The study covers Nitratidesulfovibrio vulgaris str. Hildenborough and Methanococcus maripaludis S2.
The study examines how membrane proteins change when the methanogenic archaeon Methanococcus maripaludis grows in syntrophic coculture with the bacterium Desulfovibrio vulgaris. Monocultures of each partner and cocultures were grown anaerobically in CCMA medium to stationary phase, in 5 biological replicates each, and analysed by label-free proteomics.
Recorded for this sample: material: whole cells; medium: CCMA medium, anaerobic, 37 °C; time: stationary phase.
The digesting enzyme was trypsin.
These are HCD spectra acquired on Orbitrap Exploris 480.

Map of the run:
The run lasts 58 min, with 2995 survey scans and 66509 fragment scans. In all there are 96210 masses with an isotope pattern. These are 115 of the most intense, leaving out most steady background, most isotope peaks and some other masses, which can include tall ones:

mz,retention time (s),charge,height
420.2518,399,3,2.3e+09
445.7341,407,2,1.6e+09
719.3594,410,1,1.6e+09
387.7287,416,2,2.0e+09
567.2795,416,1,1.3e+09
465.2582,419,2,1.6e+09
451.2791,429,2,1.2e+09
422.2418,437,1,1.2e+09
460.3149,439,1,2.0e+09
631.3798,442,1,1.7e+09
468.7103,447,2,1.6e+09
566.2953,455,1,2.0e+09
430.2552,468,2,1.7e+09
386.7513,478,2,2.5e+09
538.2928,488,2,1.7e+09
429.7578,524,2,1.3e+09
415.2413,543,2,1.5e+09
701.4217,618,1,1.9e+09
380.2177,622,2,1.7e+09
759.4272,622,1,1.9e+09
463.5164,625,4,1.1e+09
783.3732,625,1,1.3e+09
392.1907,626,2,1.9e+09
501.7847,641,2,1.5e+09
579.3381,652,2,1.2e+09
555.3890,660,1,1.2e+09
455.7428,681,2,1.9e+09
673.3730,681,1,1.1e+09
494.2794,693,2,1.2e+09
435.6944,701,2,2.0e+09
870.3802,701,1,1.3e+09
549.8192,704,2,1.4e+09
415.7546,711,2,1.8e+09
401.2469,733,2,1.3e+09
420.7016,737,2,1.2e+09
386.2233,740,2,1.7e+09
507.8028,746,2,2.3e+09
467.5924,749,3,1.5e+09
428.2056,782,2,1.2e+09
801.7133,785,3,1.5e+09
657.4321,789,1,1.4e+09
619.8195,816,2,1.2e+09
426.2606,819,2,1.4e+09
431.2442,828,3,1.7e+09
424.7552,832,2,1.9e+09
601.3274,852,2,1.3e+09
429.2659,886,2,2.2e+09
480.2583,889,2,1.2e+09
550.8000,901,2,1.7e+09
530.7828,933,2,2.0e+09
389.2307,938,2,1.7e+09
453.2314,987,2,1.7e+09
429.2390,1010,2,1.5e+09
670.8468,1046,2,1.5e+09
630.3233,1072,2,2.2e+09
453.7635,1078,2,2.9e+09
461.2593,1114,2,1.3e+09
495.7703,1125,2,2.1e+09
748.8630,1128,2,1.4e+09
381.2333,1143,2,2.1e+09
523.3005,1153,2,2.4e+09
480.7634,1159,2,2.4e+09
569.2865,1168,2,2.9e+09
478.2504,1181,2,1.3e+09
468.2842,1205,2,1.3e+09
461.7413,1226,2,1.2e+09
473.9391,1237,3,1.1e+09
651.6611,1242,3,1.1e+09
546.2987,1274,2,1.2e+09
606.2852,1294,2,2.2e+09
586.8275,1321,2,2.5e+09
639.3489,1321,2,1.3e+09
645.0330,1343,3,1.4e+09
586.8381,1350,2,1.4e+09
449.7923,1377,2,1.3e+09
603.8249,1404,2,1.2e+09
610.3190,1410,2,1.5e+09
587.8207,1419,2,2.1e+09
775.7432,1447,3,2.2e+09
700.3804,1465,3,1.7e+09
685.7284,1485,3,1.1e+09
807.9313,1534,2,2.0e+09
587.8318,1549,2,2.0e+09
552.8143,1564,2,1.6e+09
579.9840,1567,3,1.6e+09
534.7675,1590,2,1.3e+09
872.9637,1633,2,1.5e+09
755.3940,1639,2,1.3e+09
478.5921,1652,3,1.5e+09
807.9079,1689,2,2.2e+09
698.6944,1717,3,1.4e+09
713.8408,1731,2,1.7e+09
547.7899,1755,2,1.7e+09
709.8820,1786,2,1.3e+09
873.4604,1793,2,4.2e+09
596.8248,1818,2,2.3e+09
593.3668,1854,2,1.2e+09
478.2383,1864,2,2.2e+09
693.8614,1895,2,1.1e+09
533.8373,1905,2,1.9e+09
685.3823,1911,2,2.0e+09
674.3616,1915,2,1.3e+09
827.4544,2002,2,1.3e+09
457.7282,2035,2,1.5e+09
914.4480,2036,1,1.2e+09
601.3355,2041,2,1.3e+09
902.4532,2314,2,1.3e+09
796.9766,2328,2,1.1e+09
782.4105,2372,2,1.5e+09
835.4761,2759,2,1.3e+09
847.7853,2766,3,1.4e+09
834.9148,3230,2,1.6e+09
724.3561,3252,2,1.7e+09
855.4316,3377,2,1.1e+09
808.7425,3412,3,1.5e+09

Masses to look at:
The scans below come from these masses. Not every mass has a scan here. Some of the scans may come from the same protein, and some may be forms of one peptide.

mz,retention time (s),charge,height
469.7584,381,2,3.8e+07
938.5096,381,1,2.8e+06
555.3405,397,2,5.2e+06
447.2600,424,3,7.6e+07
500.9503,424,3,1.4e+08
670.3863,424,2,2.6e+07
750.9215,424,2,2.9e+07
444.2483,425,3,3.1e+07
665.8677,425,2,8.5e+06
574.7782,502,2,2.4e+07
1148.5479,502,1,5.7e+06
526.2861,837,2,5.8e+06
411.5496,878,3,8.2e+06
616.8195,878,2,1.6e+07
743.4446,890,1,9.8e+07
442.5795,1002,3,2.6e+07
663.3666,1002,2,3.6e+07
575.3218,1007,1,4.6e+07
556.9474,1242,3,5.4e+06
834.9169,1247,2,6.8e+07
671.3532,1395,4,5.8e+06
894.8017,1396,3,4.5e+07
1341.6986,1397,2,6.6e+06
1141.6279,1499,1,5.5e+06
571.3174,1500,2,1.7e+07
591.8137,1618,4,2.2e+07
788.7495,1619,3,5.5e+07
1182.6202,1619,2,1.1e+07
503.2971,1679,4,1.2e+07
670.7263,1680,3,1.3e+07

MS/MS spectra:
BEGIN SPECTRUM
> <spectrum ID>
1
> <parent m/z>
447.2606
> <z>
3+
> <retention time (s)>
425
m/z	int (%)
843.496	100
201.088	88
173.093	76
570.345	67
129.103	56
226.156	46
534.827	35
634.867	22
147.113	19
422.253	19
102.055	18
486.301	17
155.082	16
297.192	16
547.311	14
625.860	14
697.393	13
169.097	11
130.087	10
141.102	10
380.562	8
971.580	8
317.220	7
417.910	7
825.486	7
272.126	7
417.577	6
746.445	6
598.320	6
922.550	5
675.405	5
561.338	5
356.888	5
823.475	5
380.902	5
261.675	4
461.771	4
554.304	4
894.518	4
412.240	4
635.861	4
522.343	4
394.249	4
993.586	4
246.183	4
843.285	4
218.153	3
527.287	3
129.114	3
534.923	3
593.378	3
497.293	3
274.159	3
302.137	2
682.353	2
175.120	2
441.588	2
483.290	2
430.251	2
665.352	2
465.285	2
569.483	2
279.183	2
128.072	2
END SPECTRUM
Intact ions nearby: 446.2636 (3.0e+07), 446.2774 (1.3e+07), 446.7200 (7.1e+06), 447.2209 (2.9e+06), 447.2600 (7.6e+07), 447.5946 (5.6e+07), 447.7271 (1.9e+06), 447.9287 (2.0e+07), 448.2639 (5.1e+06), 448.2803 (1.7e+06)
First choice: AEAPKPAKTEAVK (confidence 99%)
Ion assignments: 102.055 = Imm-E, 129.103 = y1-H2O, 130.087 = y1-NH3, 141.102 = internal-AP-CO, 147.113 = y1, 169.097 = internal-AP, 173.093 = a2, 201.088 = b2, 226.156 = internal-PK, 246.183 = y2, 272.126 = b3, 274.159 = y5(2+), 297.192 = internal-APK, 302.137 = internal-TEA, 317.220 = y3, 356.888 = y10(3+), 394.249 = internal-APKP, 422.253 = y8(2+), 441.588 = parent-NH3(3+), 486.301 = y9(2+), 522.343 = internal-PKPAK, 527.287 = internal-PAKTE, 534.827 = y10(2+), 547.311 = y5, 561.338 = y11-H2O(2+), 570.345 = y11(2+), 598.320 = internal-PAKTEA, 625.860 = y12-H2O(2+), 634.867 = y12(2+), 675.405 = y6, 746.445 = y7, 825.486 = y8-H2O, 843.496 = y8

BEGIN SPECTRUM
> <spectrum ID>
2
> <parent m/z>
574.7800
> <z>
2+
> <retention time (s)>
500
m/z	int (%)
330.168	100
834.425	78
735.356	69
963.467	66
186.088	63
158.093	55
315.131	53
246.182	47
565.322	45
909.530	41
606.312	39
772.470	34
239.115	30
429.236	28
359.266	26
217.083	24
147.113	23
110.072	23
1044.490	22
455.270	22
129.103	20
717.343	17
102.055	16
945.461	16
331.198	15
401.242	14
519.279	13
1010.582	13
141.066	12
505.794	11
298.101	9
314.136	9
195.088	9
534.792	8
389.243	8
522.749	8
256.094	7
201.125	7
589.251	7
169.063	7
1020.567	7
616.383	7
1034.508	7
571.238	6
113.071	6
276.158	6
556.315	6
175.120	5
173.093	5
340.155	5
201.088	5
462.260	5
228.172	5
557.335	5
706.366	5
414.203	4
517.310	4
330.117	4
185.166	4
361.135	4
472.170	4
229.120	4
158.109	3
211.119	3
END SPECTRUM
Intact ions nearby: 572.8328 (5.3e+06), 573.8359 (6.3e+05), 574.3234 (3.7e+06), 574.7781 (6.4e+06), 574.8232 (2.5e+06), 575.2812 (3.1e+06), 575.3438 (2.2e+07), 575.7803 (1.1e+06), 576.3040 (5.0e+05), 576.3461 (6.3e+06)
First choice: NAEVESGSEVK (confidence 99%)
Ion assignments: 102.055 = Imm-E, 129.103 = y1-H2O, 147.113 = y1, 158.093 = a2, 169.063 = b2-NH3, 173.093 = internal-AE-CO, 186.088 = b2, 201.088 = internal-AE, 201.125 = internal-EV-CO, 217.083 = internal-ES, 228.172 = y2-H2O, 229.120 = internal-EV, 246.182 = y2, 298.101 = b3-NH3, 315.131 = b3, 361.135 = internal-ESGS, 414.203 = b4, 462.260 = y4, 519.279 = y5, 606.312 = y6, 717.343 = y7-H2O, 735.356 = y7, 834.425 = y8, 945.461 = y9-H2O, 963.467 = y9, 1034.508 = y10
Looks chimeric with: HTHGVVLAGTR, 2+, precursor 574.32. Ions: 175.120 = y1, 239.115 = b2, 517.310 = y5, 616.383 = y6, 772.470 = y8, 909.530 = y9, 1010.582 = y10

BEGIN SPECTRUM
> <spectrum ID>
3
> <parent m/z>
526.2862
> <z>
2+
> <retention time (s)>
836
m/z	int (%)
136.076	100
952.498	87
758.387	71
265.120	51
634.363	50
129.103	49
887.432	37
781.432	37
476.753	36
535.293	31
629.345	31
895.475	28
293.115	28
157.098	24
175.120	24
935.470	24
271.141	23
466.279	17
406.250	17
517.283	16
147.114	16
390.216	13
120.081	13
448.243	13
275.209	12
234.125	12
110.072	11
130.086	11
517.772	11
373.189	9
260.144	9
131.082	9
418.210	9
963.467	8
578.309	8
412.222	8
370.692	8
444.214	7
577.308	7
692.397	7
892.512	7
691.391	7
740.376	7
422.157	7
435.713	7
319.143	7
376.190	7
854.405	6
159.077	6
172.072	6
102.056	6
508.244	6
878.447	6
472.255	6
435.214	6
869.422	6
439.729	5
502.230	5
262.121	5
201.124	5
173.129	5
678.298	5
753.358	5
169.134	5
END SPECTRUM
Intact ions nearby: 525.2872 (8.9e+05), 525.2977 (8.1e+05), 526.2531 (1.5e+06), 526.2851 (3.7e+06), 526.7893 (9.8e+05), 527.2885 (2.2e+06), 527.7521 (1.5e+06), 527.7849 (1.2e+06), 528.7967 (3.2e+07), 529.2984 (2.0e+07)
First choice: VGNFVEMKK (confidence 99%)
Ion assignments: 102.056 = Imm-E, 120.081 = Imm-F, 129.103 = a2, 130.086 = y1-NH3, 147.114 = y1, 157.098 = b2, 172.072 = internal-GN, 234.125 = internal-NF-CO, 260.144 = internal-MK, 262.121 = internal-NF, 271.141 = b3, 275.209 = y2, 319.143 = internal-GNF, 376.190 = internal-FVE, 390.216 = a4, 406.250 = y3, 418.210 = b4, 439.729 = y7-NH3(2+), 448.243 = y7(2+), 476.753 = y8(2+), 517.283 = b5, 517.772 = parent-NH3(2+), 535.293 = y4, 634.363 = y5, 781.432 = y6, 878.447 = y7-NH3, 895.475 = y7, 935.470 = y8-NH3, 952.498 = y8

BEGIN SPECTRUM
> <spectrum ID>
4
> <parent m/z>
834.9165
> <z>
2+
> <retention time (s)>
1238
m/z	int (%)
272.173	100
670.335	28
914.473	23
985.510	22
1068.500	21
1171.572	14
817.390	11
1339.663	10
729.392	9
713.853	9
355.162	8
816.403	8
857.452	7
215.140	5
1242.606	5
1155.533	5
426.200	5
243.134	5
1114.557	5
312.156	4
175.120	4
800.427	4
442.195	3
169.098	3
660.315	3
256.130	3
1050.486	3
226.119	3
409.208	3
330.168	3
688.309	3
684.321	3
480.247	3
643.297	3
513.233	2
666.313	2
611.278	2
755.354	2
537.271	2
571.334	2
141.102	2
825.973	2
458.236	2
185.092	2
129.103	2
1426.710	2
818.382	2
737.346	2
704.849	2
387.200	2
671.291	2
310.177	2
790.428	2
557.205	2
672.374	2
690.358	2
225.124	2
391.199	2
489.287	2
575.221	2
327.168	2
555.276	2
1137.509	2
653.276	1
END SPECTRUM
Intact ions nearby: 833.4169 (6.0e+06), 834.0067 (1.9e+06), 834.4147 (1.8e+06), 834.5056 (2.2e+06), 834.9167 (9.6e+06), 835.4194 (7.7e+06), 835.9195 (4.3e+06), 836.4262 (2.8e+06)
First choice: ELSPAGEAGGAGTLADPR (confidence 99%)
Ion assignments: 141.102 = internal-PA-CO, 169.098 = internal-PA, 175.120 = y1, 185.092 = internal-SP, 215.140 = a2, 225.124 = b2-H2O, 226.119 = internal-PAG, 243.134 = b2, 256.130 = internal-SPA, 272.173 = y2, 312.156 = b3-H2O, 330.168 = b3, 355.162 = internal-PAGE, 387.200 = y3, 409.208 = b4-H2O, 426.200 = internal-PAGEA, 458.236 = y4, 480.247 = b5-H2O, 537.271 = b6-H2O, 555.276 = b6, 666.313 = b7-H2O, 670.335 = y15(2+), 672.374 = y6, 684.321 = b7, 704.849 = y16-H2O(2+), 713.853 = y16(2+), 729.392 = y7, 737.346 = b8-H2O, 755.354 = b8, 800.427 = y8, 857.452 = y9, 914.473 = y10, 985.510 = y11, 1114.557 = y12, 1171.572 = y13, 1242.606 = y14, 1339.663 = y15, 1426.710 = y16

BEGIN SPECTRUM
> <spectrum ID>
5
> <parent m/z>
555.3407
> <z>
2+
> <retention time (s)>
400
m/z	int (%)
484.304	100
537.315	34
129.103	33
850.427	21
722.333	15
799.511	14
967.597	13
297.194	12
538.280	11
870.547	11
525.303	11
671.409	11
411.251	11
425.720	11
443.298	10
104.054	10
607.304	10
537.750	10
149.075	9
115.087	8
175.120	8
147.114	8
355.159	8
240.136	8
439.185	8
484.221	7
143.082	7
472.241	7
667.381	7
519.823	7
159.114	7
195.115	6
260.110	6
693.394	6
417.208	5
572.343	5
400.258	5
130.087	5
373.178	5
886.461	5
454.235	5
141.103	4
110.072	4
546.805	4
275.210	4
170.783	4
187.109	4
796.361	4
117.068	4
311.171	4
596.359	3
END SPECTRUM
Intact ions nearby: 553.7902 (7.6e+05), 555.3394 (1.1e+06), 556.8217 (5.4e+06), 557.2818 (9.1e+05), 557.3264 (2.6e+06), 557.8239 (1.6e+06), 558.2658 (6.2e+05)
First choice: AAPAKVEPAKK (confidence 99%)
Ion assignments: 115.087 = a2, 129.103 = y1-H2O, 130.087 = y1-NH3, 143.082 = b2, 147.114 = y1, 240.136 = b3, 275.210 = y2, 297.194 = internal-PAK, 311.171 = b4, 400.258 = y7(2+), 443.298 = y4, 484.304 = y9(2+), 519.823 = y10(2+), 525.303 = internal-PAKVE, 572.343 = y5, 667.381 = b7, 671.409 = y6, 799.511 = y7, 870.547 = y8, 967.597 = y9

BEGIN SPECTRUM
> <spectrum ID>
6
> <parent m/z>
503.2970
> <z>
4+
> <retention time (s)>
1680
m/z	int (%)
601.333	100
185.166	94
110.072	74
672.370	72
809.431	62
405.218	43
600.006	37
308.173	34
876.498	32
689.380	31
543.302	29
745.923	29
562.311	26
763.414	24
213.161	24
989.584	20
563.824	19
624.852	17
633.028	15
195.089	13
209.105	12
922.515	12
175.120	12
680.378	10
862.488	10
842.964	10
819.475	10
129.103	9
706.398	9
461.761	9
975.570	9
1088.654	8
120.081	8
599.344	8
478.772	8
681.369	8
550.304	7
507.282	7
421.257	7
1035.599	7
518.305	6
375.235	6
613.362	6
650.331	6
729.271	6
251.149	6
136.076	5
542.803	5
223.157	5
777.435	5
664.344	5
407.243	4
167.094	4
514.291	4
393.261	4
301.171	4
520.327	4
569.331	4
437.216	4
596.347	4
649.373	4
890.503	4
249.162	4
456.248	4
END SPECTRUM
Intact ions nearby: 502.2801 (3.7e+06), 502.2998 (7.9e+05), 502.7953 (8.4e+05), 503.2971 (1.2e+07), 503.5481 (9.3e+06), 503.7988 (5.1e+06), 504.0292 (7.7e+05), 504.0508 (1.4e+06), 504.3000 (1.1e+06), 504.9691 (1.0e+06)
First choice: LVIGHIEGGVLIHAPETVR (confidence 99%)
Ion assignments: 110.072 = Imm-H, 167.094 = internal-GH-CO, 175.120 = y1, 185.166 = a2, 195.089 = internal-GH, 209.105 = internal-HA, 213.161 = b2, 223.157 = internal-HI-CO, 251.149 = internal-HI, 301.171 = y5(2+), 308.173 = y8(3+), 375.235 = y3, 405.218 = y7(2+), 407.243 = internal-VIGH, 421.257 = internal-IGHI, 437.216 = internal-GHIE, 461.761 = y8(2+), 518.305 = y9(2+), 520.327 = b5, 543.302 = y15(3+), 562.311 = y16(3+), 596.347 = y11(2+), 600.006 = y17(3+), 601.333 = y5, 633.028 = y18(3+), 672.370 = y6, 680.378 = y13-H2O(2+), 689.380 = y13(2+), 745.923 = y14(2+), 809.431 = y7, 819.475 = b8, 842.964 = y16(2+), 876.498 = b9, 890.503 = y17-H2O(2+), 922.515 = y8, 975.570 = b10, 1035.599 = y9, 1088.654 = b11

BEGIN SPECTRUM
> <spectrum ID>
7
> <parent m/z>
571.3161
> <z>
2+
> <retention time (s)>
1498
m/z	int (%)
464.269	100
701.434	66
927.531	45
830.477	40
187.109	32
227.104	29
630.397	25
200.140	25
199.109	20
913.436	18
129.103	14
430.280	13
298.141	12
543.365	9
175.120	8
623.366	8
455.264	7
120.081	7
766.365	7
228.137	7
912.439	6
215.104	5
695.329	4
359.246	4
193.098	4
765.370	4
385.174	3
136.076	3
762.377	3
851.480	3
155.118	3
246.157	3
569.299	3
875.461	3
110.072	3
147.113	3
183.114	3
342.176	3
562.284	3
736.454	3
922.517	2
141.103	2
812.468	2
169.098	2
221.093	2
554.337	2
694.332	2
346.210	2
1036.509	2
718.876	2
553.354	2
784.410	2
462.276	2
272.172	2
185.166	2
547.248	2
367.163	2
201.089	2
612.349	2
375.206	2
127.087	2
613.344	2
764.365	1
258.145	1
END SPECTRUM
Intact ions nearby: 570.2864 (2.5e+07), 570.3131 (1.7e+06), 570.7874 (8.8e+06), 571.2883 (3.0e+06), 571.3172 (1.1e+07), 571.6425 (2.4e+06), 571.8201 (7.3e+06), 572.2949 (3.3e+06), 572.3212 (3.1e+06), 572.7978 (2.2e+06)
First choice: DVPEASLAIAR (confidence 99%)
Ion assignments: 175.120 = y1, 187.109 = a2, 199.109 = internal-PE-CO, 201.089 = internal-EA, 215.104 = b2, 227.104 = internal-PE, 246.157 = y2, 298.141 = internal-PEA, 359.246 = y3, 385.174 = internal-PEAS, 430.280 = y4, 455.264 = y9-H2O(2+), 464.269 = y9(2+), 543.365 = y5, 569.299 = internal-PEASLA, 630.397 = y6, 701.434 = y7, 812.468 = y8-H2O, 830.477 = y8, 927.531 = y9
Looks chimeric with: NIFAMSEAQK, 2+, precursor 569.79. Ions: 147.113 = y1, 228.137 = b2, 346.210 = y3, 375.206 = b3, 562.284 = y5, 764.365 = y7

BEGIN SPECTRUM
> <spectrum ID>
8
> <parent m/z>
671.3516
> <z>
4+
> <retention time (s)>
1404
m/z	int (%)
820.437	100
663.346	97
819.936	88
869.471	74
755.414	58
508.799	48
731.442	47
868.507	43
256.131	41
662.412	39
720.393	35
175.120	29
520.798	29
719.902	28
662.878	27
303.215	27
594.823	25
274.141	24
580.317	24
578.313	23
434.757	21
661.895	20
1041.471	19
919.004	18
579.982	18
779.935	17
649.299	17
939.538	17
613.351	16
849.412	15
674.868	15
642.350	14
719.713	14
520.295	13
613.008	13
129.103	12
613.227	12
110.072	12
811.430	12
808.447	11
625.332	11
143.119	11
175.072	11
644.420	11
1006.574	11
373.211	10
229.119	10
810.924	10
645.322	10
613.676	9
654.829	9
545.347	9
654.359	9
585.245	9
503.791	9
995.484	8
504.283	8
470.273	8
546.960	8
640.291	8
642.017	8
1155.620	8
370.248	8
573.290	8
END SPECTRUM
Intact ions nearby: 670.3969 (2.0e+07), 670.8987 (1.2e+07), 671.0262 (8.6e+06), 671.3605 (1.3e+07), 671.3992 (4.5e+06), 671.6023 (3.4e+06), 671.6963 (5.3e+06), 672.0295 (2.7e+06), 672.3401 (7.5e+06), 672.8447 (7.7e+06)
First choice: GLAGVQPGEEEGPLVDQPGLKPETHK (confidence 60%); anything else (confidence 40%)
Ion assignments: 110.072 = Imm-H, 129.103 = y1-H2O, 143.119 = a2, 503.791 = y9(2+), 520.295 = y14(3+), 625.332 = y11(2+), 663.346 = b8-NH3, 674.868 = y12(2+), 779.935 = y14(2+), 808.447 = y15(2+), 1006.574 = y9
Looks chimeric with: SSVVEAIHGDDRLTGVTVR, 3+, precursor 671.03. Ions: 175.072 = b2, 175.120 = y1, 274.141 = b3, 373.211 = b4, 573.290 = b6, 995.484 = b10

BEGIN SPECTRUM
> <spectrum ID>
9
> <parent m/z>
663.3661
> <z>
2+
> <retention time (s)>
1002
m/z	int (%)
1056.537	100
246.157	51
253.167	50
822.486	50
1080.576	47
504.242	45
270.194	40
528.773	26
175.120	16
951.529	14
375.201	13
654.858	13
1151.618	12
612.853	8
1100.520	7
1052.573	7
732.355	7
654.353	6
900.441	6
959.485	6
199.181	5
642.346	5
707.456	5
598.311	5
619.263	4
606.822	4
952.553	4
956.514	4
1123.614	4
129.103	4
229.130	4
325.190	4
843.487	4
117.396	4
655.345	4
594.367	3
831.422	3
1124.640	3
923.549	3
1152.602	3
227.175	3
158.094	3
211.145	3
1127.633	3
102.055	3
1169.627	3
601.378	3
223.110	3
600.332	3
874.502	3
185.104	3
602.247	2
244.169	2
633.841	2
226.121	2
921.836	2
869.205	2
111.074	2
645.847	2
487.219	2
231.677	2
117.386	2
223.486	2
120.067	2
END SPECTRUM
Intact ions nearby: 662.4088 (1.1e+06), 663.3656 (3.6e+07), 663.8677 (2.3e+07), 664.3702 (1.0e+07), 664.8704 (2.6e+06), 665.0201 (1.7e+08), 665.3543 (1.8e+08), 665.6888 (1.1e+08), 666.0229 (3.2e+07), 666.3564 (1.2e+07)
First choice: LRPGAVLDEEAR (confidence 99%)
Ion assignments: 102.055 = Imm-E, 158.094 = y1-NH3, 175.120 = y1, 226.121 = internal-PGA, 229.130 = y2-NH3, 246.157 = y2, 253.167 = b2-NH3, 270.194 = b2, 325.190 = internal-PGAV, 375.201 = y3, 487.219 = y4-NH3, 504.242 = y4, 528.773 = y10(2+), 594.367 = b6, 598.311 = y11-NH3(2+), 602.247 = y5-NH3, 606.822 = y11(2+), 619.263 = y5, 654.353 = parent-H2O(2+), 654.858 = parent-NH3(2+), 707.456 = b7, 732.355 = y6, 822.486 = b8, 831.422 = y7, 951.529 = b9, 959.485 = y9, 1052.573 = a10, 1056.537 = y10, 1080.576 = b10, 1123.614 = a11, 1151.618 = b11

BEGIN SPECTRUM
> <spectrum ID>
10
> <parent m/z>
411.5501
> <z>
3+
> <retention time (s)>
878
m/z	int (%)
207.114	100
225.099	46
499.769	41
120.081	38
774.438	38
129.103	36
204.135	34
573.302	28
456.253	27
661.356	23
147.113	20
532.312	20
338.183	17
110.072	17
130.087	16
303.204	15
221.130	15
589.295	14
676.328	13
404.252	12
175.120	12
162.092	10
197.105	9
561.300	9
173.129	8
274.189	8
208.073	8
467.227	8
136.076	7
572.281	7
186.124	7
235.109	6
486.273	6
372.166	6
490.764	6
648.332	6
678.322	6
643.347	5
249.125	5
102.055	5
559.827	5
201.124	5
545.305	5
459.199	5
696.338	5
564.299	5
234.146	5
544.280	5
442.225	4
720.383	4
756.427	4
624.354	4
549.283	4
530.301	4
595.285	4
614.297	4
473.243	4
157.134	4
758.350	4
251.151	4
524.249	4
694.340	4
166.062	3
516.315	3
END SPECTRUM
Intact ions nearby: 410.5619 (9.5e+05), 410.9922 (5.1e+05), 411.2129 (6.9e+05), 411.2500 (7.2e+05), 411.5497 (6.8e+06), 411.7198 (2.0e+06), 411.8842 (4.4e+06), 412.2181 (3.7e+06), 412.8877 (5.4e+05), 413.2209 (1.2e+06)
First choice: SFSHLEGATVGK (confidence 99%)
Ion assignments: 102.055 = Imm-E, 110.072 = Imm-H, 120.081 = Imm-F, 129.103 = y1-H2O, 130.087 = y1-NH3, 147.113 = y1, 173.129 = internal-TV-CO, 186.124 = y2-H2O, 197.105 = internal-SH-CO, 201.124 = internal-TV, 204.135 = y2, 207.114 = a2, 225.099 = internal-SH, 235.109 = b2, 251.151 = internal-HL, 303.204 = y3, 338.183 = internal-SHL, 372.166 = internal-FSH, 404.252 = y4, 456.253 = y9(2+), 459.199 = b4, 467.227 = internal-SHLE, 490.764 = y10-H2O(2+), 499.769 = y10(2+), 532.312 = y6, 564.299 = y11-H2O(2+), 572.281 = b5, 573.302 = y11(2+), 643.347 = y7-H2O, 661.356 = y7, 756.427 = y8-H2O, 758.350 = b7, 774.438 = y8

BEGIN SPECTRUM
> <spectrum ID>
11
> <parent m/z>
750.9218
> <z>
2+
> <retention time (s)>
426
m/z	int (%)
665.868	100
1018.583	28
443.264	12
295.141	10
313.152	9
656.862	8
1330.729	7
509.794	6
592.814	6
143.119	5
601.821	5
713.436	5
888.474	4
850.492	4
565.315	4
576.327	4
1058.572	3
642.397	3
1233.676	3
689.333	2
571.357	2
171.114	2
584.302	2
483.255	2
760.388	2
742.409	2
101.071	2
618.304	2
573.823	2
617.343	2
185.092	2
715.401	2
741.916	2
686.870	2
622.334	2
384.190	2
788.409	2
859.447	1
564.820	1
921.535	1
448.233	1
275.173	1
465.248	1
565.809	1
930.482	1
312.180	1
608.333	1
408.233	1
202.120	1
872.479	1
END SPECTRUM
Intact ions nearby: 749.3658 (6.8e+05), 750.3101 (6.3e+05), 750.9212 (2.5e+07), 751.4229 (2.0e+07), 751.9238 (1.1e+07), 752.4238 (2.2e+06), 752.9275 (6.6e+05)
First choice: AVPSQPAHAAKPAQK (confidence 99%)
Ion assignments: 101.071 = Imm-Q, 143.119 = a2, 171.114 = b2, 185.092 = internal-PS, 275.173 = y2, 295.141 = internal-PSQ-H2O, 313.152 = internal-PSQ, 384.190 = internal-SQPA, 443.264 = y4, 448.233 = internal-PAHAA, 465.248 = b5-H2O, 483.255 = b5, 509.794 = y10(2+), 565.315 = y11-NH3(2+), 571.357 = y5, 573.823 = y11(2+), 576.327 = internal-PAHAAK, 608.333 = y12-H2O(2+), 617.343 = y12(2+), 618.304 = internal-PSQPAH, 642.397 = y6, 656.862 = y13-H2O(2+), 665.868 = y13(2+), 713.436 = y7, 715.401 = y14(2+), 741.916 = parent-H2O(2+), 742.409 = parent-NH3(2+), 788.409 = b8, 850.492 = y8, 859.447 = b9, 921.535 = y9, 930.482 = b10, 1018.583 = y10, 1058.572 = b11, 1233.676 = y12, 1330.729 = y13

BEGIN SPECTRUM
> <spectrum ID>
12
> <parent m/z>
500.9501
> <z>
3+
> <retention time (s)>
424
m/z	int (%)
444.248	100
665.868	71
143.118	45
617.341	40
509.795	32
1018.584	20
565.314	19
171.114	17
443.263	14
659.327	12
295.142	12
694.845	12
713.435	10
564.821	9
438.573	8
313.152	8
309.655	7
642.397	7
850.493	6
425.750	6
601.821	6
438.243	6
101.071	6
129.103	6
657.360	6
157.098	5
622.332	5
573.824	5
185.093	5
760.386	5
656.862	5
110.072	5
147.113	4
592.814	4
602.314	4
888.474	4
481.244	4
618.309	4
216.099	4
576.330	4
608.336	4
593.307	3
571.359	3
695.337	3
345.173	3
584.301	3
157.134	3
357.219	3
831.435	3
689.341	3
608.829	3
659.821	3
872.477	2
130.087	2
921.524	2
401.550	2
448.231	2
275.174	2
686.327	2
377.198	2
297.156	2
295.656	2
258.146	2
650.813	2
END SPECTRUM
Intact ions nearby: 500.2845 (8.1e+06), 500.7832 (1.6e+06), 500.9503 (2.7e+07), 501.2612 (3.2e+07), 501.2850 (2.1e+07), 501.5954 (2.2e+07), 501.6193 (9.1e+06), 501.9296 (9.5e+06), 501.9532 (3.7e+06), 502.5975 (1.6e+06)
Same neutral mass as scan 11, at another charge and at about the same time. The peaks in common include scan 11's y7, y8, y9, y10, y10(2+), y11(2+), y12(2+) and y13(2+).
First choice: AVPSQPAHAAKPAQK (confidence 99%)
Ion assignments: 101.071 = Imm-Q, 110.072 = Imm-H, 129.103 = y1-H2O, 130.087 = y1-NH3, 143.118 = a2, 147.113 = y1, 157.098 = internal-PS-CO, 171.114 = b2, 185.093 = internal-PS, 216.099 = internal-SQ, 258.146 = y2-NH3, 275.174 = y2, 295.142 = internal-PSQ-H2O, 297.156 = internal-QPA, 313.152 = internal-PSQ, 357.219 = y7(2+), 377.198 = internal-PAHA, 425.750 = y8(2+), 443.263 = y4, 444.248 = y13(3+), 448.231 = internal-PAHAA, 481.244 = internal-PSQPA, 509.795 = y10(2+), 565.314 = y11-NH3(2+), 571.359 = y5, 573.824 = y11(2+), 576.330 = internal-PAHAAK, 608.336 = y12-H2O(2+), 608.829 = y12-NH3(2+), 617.341 = y12(2+), 642.397 = y6, 656.862 = y13-H2O(2+), 657.360 = y13-NH3(2+), 665.868 = y13(2+), 713.435 = y7, 850.493 = y8, 921.524 = y9, 1018.584 = y10

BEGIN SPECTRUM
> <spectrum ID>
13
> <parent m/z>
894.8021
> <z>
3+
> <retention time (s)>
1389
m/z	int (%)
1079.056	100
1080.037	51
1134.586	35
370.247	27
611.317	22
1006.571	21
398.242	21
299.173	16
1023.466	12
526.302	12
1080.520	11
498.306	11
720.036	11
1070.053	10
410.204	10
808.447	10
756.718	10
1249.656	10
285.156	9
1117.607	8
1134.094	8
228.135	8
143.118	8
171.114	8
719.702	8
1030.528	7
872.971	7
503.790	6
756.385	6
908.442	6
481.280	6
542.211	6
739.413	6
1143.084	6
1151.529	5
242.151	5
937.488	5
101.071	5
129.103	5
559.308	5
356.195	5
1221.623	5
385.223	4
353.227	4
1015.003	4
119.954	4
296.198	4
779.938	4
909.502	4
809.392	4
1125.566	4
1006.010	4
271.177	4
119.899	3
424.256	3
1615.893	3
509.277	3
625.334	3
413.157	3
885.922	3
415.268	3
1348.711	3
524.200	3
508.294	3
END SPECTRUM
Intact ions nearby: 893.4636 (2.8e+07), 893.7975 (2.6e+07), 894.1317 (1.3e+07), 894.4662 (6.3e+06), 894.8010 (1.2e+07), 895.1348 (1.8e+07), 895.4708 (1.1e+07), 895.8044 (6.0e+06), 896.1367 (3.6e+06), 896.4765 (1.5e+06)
First choice: GLAGVQPGEEEGPLVDQPGLKPETHK (confidence 99%)
Ion assignments: 101.071 = Imm-Q, 129.103 = y1-H2O, 143.118 = a2, 171.114 = b2, 228.135 = internal-VQ, 242.151 = b3, 271.177 = a4, 285.156 = internal-GVQ, 299.173 = b4, 356.195 = internal-AGVQ, 370.247 = a5, 385.223 = y3, 398.242 = b5, 498.306 = a6, 503.790 = y9(2+), 508.294 = b6-H2O, 509.277 = b6-NH3, 526.302 = b6, 542.211 = internal-PGEEE, 559.308 = y10-NH3(2+), 611.317 = y5, 625.334 = y11(2+), 739.413 = y6, 779.938 = y14(2+), 808.447 = y15(2+), 872.971 = y16(2+), 937.488 = y17(2+), 1006.571 = y9, 1030.528 = y19(2+), 1070.053 = y20-H2O(2+), 1079.056 = y20(2+), 1117.607 = y10-NH3, 1143.084 = y21(2+), 1249.656 = y11, 1615.893 = y15

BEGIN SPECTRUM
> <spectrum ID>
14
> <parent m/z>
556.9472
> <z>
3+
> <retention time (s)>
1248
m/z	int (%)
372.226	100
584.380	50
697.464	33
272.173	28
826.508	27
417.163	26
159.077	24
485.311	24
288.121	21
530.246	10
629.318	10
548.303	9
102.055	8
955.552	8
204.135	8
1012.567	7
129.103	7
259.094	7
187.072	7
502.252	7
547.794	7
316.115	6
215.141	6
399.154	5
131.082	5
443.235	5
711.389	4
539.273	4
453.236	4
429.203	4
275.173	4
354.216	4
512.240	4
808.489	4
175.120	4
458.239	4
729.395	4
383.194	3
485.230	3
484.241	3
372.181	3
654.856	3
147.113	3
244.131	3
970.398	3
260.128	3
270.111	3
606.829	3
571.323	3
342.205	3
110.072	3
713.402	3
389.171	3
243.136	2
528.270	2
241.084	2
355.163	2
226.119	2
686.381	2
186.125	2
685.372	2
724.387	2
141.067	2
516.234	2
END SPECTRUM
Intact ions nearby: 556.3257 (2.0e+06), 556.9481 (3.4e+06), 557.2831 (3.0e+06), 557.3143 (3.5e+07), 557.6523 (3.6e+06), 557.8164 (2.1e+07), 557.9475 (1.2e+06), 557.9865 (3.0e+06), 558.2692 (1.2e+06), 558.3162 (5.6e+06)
The same neutral mass as scan 4, in a different charge state and at about the same time. Recurring here: scan 4's b2, y1, y2, y4 and y7.
First choice: ELSPAGEAGGAGTLADPR (confidence 90%)
Ion assignments: 102.055 = a1, 175.120 = y1, 215.141 = a2, 243.136 = b2, 272.173 = y2, 458.239 = y4, 571.323 = y5, 711.389 = y7-H2O, 729.395 = y7
Looks chimeric with: TGEEIVIPAGK, 2+, precursor 557.31. Ions: 147.113 = y1, 159.077 = b2, 204.135 = y2, 275.173 = y3, 288.121 = b3, 372.226 = y4, 417.163 = b4, 485.311 = y5, 530.246 = b5, 584.380 = y6, 629.318 = b6, 697.464 = y7, 826.508 = y8, 955.552 = y9, 1012.567 = y10

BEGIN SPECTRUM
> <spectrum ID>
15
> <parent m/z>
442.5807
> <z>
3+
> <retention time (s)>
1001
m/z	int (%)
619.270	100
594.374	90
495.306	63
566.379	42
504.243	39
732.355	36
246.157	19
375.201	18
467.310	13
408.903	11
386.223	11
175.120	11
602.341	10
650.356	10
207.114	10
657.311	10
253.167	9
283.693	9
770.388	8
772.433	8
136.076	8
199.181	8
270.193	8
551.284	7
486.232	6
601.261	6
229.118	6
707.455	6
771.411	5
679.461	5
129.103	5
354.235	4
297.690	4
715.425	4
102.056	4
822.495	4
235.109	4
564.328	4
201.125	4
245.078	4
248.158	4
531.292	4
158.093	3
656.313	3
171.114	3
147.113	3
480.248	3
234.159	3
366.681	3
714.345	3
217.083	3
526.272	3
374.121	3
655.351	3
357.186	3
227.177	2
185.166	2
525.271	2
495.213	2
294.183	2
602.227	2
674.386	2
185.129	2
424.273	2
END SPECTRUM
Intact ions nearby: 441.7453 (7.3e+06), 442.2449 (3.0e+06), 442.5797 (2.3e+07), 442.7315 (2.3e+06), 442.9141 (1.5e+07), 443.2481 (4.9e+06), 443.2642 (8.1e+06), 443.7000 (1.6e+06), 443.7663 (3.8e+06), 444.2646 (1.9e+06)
Same neutral mass as scan 9, in a different charge state and at about the same time. Shared peaks include scan 9's b6, b7, y1, y2, y3, y4, y5 and y6.
First choice: LRPGAVLDEEAR (confidence 99%)
Ion assignments: 102.056 = Imm-E, 158.093 = y1-NH3, 171.114 = internal-AV, 175.120 = y1, 201.125 = internal-LD-CO, 217.083 = internal-DE-CO, 229.118 = internal-LD, 245.078 = internal-DE, 246.157 = y2, 248.158 = b5(2+), 253.167 = b2-NH3, 270.193 = b2, 297.690 = b6(2+), 354.235 = b7(2+), 357.186 = y3-H2O, 366.681 = y6(2+), 374.121 = internal-DEE, 375.201 = y3, 424.273 = b4, 467.310 = a5, 480.248 = y9(2+), 486.232 = y4-H2O, 495.306 = b5, 504.243 = y4, 566.379 = a6, 594.374 = b6, 601.261 = y5-H2O, 619.270 = y5, 679.461 = a7, 707.455 = b7, 714.345 = y6-H2O, 732.355 = y6

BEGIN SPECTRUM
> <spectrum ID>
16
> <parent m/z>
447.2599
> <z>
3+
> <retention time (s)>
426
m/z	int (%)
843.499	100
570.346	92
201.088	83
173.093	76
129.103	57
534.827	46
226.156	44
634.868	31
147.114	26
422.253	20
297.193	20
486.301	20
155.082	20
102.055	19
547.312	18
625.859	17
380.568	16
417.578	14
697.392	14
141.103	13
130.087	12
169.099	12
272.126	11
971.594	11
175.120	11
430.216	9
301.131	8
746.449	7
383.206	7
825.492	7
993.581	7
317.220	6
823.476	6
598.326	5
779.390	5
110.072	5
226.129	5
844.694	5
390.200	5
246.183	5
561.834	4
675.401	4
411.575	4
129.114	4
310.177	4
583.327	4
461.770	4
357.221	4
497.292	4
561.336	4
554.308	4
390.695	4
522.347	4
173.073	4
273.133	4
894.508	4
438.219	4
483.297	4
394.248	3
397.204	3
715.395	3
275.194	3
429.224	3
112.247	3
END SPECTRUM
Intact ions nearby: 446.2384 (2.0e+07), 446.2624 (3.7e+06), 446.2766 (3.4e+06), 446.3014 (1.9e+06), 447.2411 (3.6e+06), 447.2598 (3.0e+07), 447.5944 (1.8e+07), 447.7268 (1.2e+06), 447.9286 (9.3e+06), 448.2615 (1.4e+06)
The same precursor as scan 1 and at about the same time. The peaks in common include that scan's y6, y7, y8, y8(2+), y9(2+), y10(2+), y11(2+) and y12(2+).
First choice: AEAPKPAKTEAVK (confidence 99%)
Ion assignments: 102.055 = Imm-E, 129.103 = y1-H2O, 130.087 = y1-NH3, 141.103 = internal-AP-CO, 147.114 = y1, 169.099 = internal-AP, 173.093 = a2, 201.088 = b2, 226.156 = internal-PK, 246.183 = y2, 272.126 = b3, 297.193 = internal-APK, 317.220 = y3, 380.568 = y11(3+), 394.248 = internal-APKP, 422.253 = y8(2+), 486.301 = y9(2+), 534.827 = y10(2+), 547.312 = y5, 561.336 = y11-H2O(2+), 561.834 = y11-NH3(2+), 570.346 = y11(2+), 598.326 = internal-PAKTEA, 625.859 = y12-H2O(2+), 634.868 = y12(2+), 675.401 = y6, 746.449 = y7, 825.492 = y8-H2O, 843.499 = y8, 894.508 = b9, 971.594 = y9

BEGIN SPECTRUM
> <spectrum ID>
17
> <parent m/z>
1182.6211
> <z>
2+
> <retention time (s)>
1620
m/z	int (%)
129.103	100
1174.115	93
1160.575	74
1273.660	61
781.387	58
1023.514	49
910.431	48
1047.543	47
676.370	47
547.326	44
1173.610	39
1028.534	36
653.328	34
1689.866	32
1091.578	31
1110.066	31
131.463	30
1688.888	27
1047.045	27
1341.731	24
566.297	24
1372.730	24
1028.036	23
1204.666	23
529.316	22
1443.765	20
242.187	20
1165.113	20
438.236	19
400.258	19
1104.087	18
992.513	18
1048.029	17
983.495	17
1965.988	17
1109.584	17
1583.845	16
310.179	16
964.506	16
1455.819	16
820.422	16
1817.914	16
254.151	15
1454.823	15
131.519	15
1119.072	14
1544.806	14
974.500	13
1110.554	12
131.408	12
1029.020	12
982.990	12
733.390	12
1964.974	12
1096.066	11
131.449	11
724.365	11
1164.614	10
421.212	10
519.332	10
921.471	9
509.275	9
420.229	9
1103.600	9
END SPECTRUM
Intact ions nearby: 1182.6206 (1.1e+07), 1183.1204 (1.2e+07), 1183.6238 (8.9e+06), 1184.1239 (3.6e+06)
First choice: ASIKFEGSTAVLHLEGASGAQYK (confidence 99%)
Ion assignments: 129.103 = y1-H2O, 242.187 = internal-IK, 254.151 = b3-H2O, 310.179 = y2, 400.258 = b4, 420.229 = y3-H2O, 421.212 = y3-NH3, 438.236 = y3, 509.275 = y4, 519.332 = a5, 529.316 = b5-H2O, 547.326 = b5, 566.297 = y5, 653.328 = y6, 676.370 = b6, 724.365 = y7, 733.390 = b7, 781.387 = y8, 820.422 = b8, 910.431 = y9, 921.471 = b9, 974.500 = b10-H2O, 982.990 = y19(2+), 983.495 = y19(2+) 13C, 992.513 = b10, 1023.514 = y10, 1028.036 = b21(2+), 1028.534 = b21(2+) 13C, 1047.045 = y20(2+), 1047.543 = y20(2+) 13C, 1091.578 = b11, 1160.575 = y11, 1173.610 = parent-H2O(2+), 1174.115 = parent-NH3(2+), 1204.666 = b12, 1273.660 = y12, 1341.731 = b13, 1372.730 = y13, 1443.765 = y14, 1544.806 = y15, 1583.845 = b15, 1817.914 = y18, 1964.974 = y19, 1965.988 = y19 13C

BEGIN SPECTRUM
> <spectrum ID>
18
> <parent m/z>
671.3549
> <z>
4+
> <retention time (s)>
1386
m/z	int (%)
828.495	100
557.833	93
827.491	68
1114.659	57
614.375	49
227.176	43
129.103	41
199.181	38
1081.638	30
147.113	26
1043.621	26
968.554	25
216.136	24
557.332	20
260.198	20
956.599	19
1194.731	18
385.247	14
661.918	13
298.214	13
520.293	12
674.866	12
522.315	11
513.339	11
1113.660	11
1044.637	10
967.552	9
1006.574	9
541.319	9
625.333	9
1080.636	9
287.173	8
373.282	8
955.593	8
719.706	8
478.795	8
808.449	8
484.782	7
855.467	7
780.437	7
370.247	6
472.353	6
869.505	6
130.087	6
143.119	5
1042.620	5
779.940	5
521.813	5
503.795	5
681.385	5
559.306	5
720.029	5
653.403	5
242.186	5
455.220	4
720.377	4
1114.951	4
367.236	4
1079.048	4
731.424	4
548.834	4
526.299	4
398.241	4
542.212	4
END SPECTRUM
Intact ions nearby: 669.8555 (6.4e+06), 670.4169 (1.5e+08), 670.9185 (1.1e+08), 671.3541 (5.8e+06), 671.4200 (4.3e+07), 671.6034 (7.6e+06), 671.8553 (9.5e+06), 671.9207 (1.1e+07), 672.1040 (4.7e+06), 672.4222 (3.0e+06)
Same neutral mass as scan 13, at another charge and at about the same time. The peaks in common include that scan's b5, b6, y9, y9(2+), y11(2+), y14(2+), y15(2+) and y20(2+).
First choice: GLAGVQPGEEEGPLVDQPGLKPETHK (confidence 90%)
Ion assignments: 129.103 = y1-H2O, 130.087 = y1-NH3, 143.119 = a2, 147.113 = y1, 370.247 = a5, 398.241 = b5, 503.795 = y9(2+), 520.293 = y14(3+), 526.299 = b6, 559.306 = y10-NH3(2+), 625.333 = y11(2+), 674.866 = y12(2+), 719.706 = y20(3+), 779.940 = y14(2+), 780.437 = y14(2+) 13C, 808.449 = y15(2+), 1006.574 = y9, 1079.048 = y20(2+)
Looks chimeric with: LLASKPEEVLLK, 2+, precursor 670.42. Ions: 227.176 = b2, 260.198 = y2, 298.214 = b3, 373.282 = y3, 385.247 = b4, 472.353 = y4, 513.339 = b5, 827.491 = y7, 955.593 = y8, 967.552 = b9, 1042.620 = y9, 1080.636 = b10, 1113.660 = y10

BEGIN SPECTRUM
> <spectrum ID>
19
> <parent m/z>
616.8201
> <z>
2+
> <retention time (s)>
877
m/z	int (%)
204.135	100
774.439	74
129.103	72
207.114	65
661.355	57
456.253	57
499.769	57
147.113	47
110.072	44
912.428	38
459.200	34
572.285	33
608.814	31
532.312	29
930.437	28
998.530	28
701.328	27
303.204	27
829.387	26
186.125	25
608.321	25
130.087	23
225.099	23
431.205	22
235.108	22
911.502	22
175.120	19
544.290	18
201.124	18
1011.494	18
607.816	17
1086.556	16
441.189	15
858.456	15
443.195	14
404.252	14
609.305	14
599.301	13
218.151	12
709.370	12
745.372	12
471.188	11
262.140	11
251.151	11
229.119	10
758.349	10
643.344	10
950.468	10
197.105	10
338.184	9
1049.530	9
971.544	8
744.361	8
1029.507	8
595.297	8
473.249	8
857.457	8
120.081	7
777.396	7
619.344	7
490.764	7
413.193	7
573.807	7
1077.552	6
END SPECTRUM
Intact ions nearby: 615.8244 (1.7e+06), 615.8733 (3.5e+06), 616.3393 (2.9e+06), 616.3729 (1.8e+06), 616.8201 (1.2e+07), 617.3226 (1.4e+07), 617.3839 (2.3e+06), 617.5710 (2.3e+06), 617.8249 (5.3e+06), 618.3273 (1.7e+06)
The same neutral mass as scan 10, in a different charge state and at about the same time. Recurring here: that scan's y2, y3, y4, y6, y7, y8, y9(2+) and y10(2+).
First choice: SFSHLEGATVGK (confidence 99%)
Ion assignments: 110.072 = Imm-H, 120.081 = Imm-F, 129.103 = y1-H2O, 130.087 = y1-NH3, 147.113 = y1, 186.125 = y2-H2O, 197.105 = internal-SH-CO, 201.124 = internal-TV, 204.135 = y2, 207.114 = a2, 225.099 = internal-SH, 235.108 = b2, 251.151 = internal-HL, 303.204 = y3, 338.184 = internal-SHL, 404.252 = y4, 431.205 = a4, 441.189 = b4-H2O, 456.253 = y9(2+), 459.200 = b4, 490.764 = y10-H2O(2+), 499.769 = y10(2+), 532.312 = y6, 544.290 = a5, 572.285 = b5, 607.816 = parent-H2O(2+), 608.321 = parent-H2O(2+) 13C, 643.344 = y7-H2O, 661.355 = y7, 701.328 = b6, 758.349 = b7, 774.439 = y8, 829.387 = b8, 911.502 = y9, 912.428 = b9-H2O, 930.437 = b9, 998.530 = y10, 1011.494 = b10-H2O, 1029.507 = b10

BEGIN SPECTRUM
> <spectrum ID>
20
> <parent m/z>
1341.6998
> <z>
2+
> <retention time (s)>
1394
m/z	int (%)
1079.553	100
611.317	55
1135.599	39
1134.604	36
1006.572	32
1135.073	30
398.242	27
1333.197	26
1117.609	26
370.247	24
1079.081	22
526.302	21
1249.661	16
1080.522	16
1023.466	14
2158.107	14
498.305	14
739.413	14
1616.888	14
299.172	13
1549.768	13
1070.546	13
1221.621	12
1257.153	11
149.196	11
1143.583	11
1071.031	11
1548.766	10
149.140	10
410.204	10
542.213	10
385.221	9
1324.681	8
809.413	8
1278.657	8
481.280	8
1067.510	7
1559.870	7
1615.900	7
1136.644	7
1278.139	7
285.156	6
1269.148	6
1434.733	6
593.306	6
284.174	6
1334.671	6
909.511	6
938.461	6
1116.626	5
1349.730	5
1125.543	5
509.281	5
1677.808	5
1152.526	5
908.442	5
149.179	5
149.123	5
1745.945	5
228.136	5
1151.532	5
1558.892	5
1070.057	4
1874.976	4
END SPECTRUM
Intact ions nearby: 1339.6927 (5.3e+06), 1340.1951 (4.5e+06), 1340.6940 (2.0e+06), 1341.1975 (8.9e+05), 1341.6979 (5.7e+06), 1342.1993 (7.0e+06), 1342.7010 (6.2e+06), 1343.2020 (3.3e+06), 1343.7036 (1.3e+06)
Same neutral mass as scan 13, at another charge and at about the same time. Recurring here: that scan's b5, b6, y3, y5, y6, y9, y11 and y15.
First choice: GLAGVQPGEEEGPLVDQPGLKPETHK (confidence 98%)
Ion assignments: 228.136 = internal-VQ, 284.174 = y2, 285.156 = internal-GVQ, 299.172 = b4, 370.247 = a5, 385.221 = y3, 398.242 = b5, 498.305 = a6, 526.302 = b6, 542.213 = internal-PGEEE, 593.306 = y5-H2O, 611.317 = y5, 739.413 = y6, 809.413 = b9, 909.511 = y8, 938.461 = b10, 1006.572 = y9, 1067.510 = b11, 1070.546 = y20-NH3(2+), 1116.626 = y10-H2O, 1117.609 = y10-NH3, 1249.661 = y11, 1333.197 = parent-NH3(2+), 1334.671 = b14, 1548.766 = b16, 1549.768 = b16 13C, 1615.900 = y15

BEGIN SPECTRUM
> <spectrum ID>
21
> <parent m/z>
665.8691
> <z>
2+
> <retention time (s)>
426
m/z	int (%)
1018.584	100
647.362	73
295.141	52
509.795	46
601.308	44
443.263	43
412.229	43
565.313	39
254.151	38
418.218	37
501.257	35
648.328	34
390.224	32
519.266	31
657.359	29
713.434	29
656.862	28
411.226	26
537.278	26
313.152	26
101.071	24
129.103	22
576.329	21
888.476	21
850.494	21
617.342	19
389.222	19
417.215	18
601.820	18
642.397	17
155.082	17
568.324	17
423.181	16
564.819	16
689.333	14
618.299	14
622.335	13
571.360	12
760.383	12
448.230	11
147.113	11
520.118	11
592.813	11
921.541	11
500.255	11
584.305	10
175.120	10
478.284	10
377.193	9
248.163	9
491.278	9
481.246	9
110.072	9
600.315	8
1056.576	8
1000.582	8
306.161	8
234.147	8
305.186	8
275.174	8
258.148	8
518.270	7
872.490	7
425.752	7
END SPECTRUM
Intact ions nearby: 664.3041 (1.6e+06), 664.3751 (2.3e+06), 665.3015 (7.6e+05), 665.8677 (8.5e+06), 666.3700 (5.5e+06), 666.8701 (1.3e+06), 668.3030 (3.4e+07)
Relative to scan 12, the neutral mass is about 170.10 Da lighter. The two peak together, so the shorter may have broken off the longer in the ion source. Recurring here: scan 12's y6, y7, y8, y8(2+), y9, y10, y10(2+) and y12(2+).
First choice: PSQPAHAAKPAQK (confidence 99%)
Ion assignments: 101.071 = Imm-Q, 110.072 = Imm-H, 129.103 = y1-H2O, 147.113 = y1, 258.148 = y2-NH3, 275.174 = y2, 295.141 = b3-H2O, 313.152 = b3, 377.193 = internal-PAHA, 425.752 = y8(2+), 443.263 = y4, 448.230 = internal-PAHAA, 481.246 = b5, 509.795 = y10(2+), 565.313 = y11-NH3(2+), 571.360 = y5, 576.329 = internal-PAHAAK, 584.305 = b12-NH3(2+), 592.813 = b12(2+), 617.342 = y12(2+), 618.299 = b6, 642.397 = y6, 656.862 = parent-H2O(2+), 657.359 = parent-NH3(2+), 689.333 = b7, 713.434 = y7, 760.383 = b8, 850.494 = y8, 888.476 = b9, 921.541 = y9, 1018.584 = y10, 1056.576 = b11

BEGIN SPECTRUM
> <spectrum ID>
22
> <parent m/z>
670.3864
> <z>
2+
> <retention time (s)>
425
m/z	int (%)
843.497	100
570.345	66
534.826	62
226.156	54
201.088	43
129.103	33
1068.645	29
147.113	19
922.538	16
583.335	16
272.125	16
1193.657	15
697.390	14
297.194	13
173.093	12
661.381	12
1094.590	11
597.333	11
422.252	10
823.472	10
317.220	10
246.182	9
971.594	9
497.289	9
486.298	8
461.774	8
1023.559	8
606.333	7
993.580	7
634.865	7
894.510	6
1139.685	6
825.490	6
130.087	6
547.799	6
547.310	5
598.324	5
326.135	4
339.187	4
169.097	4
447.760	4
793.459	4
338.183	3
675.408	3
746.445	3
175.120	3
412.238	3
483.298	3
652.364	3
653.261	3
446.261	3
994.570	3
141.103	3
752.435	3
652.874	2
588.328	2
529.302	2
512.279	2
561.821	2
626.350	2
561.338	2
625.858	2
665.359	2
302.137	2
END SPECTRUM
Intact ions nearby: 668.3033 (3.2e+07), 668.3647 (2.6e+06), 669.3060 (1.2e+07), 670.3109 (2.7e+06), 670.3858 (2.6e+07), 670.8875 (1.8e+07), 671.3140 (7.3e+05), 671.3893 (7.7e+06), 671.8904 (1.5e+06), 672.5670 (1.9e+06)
Same neutral mass as scan 16, at another charge and at about the same time. Recurring here: that scan's y7, y8, y8(2+), y9, y9(2+), y10(2+), y11(2+) and y12(2+).
First choice: AEAPKPAKTEAVK (confidence 99%)
Ion assignments: 129.103 = y1-H2O, 130.087 = y1-NH3, 141.103 = internal-AP-CO, 147.113 = y1, 169.097 = internal-AP, 173.093 = a2, 201.088 = b2, 226.156 = internal-PK, 246.182 = y2, 272.125 = b3, 297.194 = internal-APK, 302.137 = internal-TEA, 317.220 = y3, 422.252 = y8(2+), 446.261 = y4, 447.760 = b9(2+), 486.298 = y9(2+), 512.279 = b10(2+), 529.302 = y5-H2O, 534.826 = y10(2+), 547.310 = y5, 547.799 = b11(2+), 561.338 = y11-H2O(2+), 570.345 = y11(2+), 588.328 = b12-H2O(2+), 597.333 = b12(2+), 598.324 = internal-PAKTEA, 625.858 = y12-H2O(2+), 626.350 = y12-NH3(2+), 634.865 = y12(2+), 661.381 = parent-H2O(2+), 665.359 = b7, 675.408 = y6, 746.445 = y7, 793.459 = b8, 825.490 = y8-H2O, 843.497 = y8, 894.510 = b9, 971.594 = y9, 1023.559 = b10, 1068.645 = y10, 1094.590 = b11, 1139.685 = y11, 1193.657 = b12

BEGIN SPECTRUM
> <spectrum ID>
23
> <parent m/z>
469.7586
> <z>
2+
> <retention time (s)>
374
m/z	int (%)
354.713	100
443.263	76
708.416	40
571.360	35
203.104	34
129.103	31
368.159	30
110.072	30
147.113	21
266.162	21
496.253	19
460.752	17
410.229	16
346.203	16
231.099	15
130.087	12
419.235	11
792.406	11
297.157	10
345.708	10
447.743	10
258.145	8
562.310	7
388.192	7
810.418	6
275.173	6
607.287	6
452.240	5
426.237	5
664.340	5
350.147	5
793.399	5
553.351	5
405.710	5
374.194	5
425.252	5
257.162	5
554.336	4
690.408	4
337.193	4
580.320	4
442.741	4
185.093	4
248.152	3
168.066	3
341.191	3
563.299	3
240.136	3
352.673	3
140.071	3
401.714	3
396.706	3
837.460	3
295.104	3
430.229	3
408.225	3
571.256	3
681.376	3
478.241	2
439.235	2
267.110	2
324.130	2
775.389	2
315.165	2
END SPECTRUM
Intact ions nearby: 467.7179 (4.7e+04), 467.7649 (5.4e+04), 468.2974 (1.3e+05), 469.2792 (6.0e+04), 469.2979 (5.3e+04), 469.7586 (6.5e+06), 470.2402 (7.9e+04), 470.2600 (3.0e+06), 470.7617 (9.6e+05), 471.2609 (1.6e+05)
First choice: TEHKPAQK (confidence 99%)
Ion assignments: 110.072 = Imm-H, 129.103 = y1-H2O, 130.087 = y1-NH3, 147.113 = y1, 203.104 = a2, 231.099 = b2, 257.162 = y2-H2O, 258.145 = y2-NH3, 266.162 = internal-HK, 267.110 = internal-EH, 275.173 = y2, 297.157 = b5(2+), 350.147 = b3-H2O, 354.713 = y6(2+), 368.159 = b3, 388.192 = b7-NH3(2+), 396.706 = b7(2+), 410.229 = y7-H2O(2+), 419.235 = y7(2+), 425.252 = y4-H2O, 426.237 = y4-NH3, 443.263 = y4, 460.752 = parent-H2O(2+), 478.241 = b4-H2O, 496.253 = b4, 554.336 = y5-NH3, 571.360 = y5, 664.340 = b6, 708.416 = y6, 792.406 = b7, 837.460 = y7

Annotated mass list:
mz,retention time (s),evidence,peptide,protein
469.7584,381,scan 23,TEHKPAQK,Conserved domain protein (Q729M4)
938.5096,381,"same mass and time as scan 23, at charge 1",TEHKPAQK,Conserved domain protein (Q729M4)
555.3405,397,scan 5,AAPAKVEPAKK,Conserved domain protein (Q729M4)
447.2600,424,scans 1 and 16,AEAPKPAKTEAVK,Conserved domain protein (Q729M4)
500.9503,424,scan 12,AVPSQPAHAAKPAQK,Conserved domain protein (Q729M4)
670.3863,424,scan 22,AEAPKPAKTEAVK,Conserved domain protein (Q729M4)
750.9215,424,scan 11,AVPSQPAHAAKPAQK,Conserved domain protein (Q729M4)
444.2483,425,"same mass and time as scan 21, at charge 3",PSQPAHAAKPAQK,Conserved domain protein (Q729M4)
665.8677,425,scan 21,PSQPAHAAKPAQK,Conserved domain protein (Q729M4)
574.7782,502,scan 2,NAEVESGSEVK,glmU
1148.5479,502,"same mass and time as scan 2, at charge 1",NAEVESGSEVK,glmU
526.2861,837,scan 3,VGNFVEMKK,glmU
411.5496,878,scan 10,SFSHLEGATVGK,glmU
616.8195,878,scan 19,SFSHLEGATVGK,glmU
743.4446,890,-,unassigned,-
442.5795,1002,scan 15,LRPGAVLDEEAR,glmU
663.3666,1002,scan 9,LRPGAVLDEEAR,glmU
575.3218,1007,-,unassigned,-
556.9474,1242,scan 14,ELSPAGEAGGAGTLADPR,Conserved domain protein (Q729M4)
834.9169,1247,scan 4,ELSPAGEAGGAGTLADPR,Conserved domain protein (Q729M4)
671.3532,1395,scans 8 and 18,GLAGVQPGEEEGPLVDQPGLKPETHK,Conserved domain protein (Q729M4)
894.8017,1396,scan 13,GLAGVQPGEEEGPLVDQPGLKPETHK,Conserved domain protein (Q729M4)
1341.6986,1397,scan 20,GLAGVQPGEEEGPLVDQPGLKPETHK,Conserved domain protein (Q729M4)
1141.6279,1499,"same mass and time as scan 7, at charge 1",DVPEASLAIAR,glmU
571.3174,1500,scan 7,DVPEASLAIAR,glmU
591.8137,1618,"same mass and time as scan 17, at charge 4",ASIKFEGSTAVLHLEGASGAQYK,Conserved domain protein (Q729M4)
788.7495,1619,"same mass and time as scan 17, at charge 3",ASIKFEGSTAVLHLEGASGAQYK,Conserved domain protein (Q729M4)
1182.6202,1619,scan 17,ASIKFEGSTAVLHLEGASGAQYK,Conserved domain protein (Q729M4)
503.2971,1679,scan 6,LVIGHIEGGVLIHAPETVR,glmU
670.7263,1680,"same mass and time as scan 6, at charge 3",LVIGHIEGGVLIHAPETVR,glmU

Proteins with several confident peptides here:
- Scans 1, 4, 5, 11, 12, 13, 14, 16, 17, 18, 20, 21, 22 and 23: 8 peptides of Conserved domain protein (DVU_2326, Q729M4, Nitratidesulfovibrio vulgaris). These scans cover residues 81-124, 128-150, 159-182 and 208-230 of its 300 residues. Scan 8 may belong here too.
- Scans 2, 3, 6, 7, 9, 10, 15 and 19: 6 peptides of Bifunctional protein GlmU (glmU, Q728D5, Nitratidesulfovibrio vulgaris). These scans cover residues 246-264, 303-325, 335-355 and 433-443 of its 455 residues.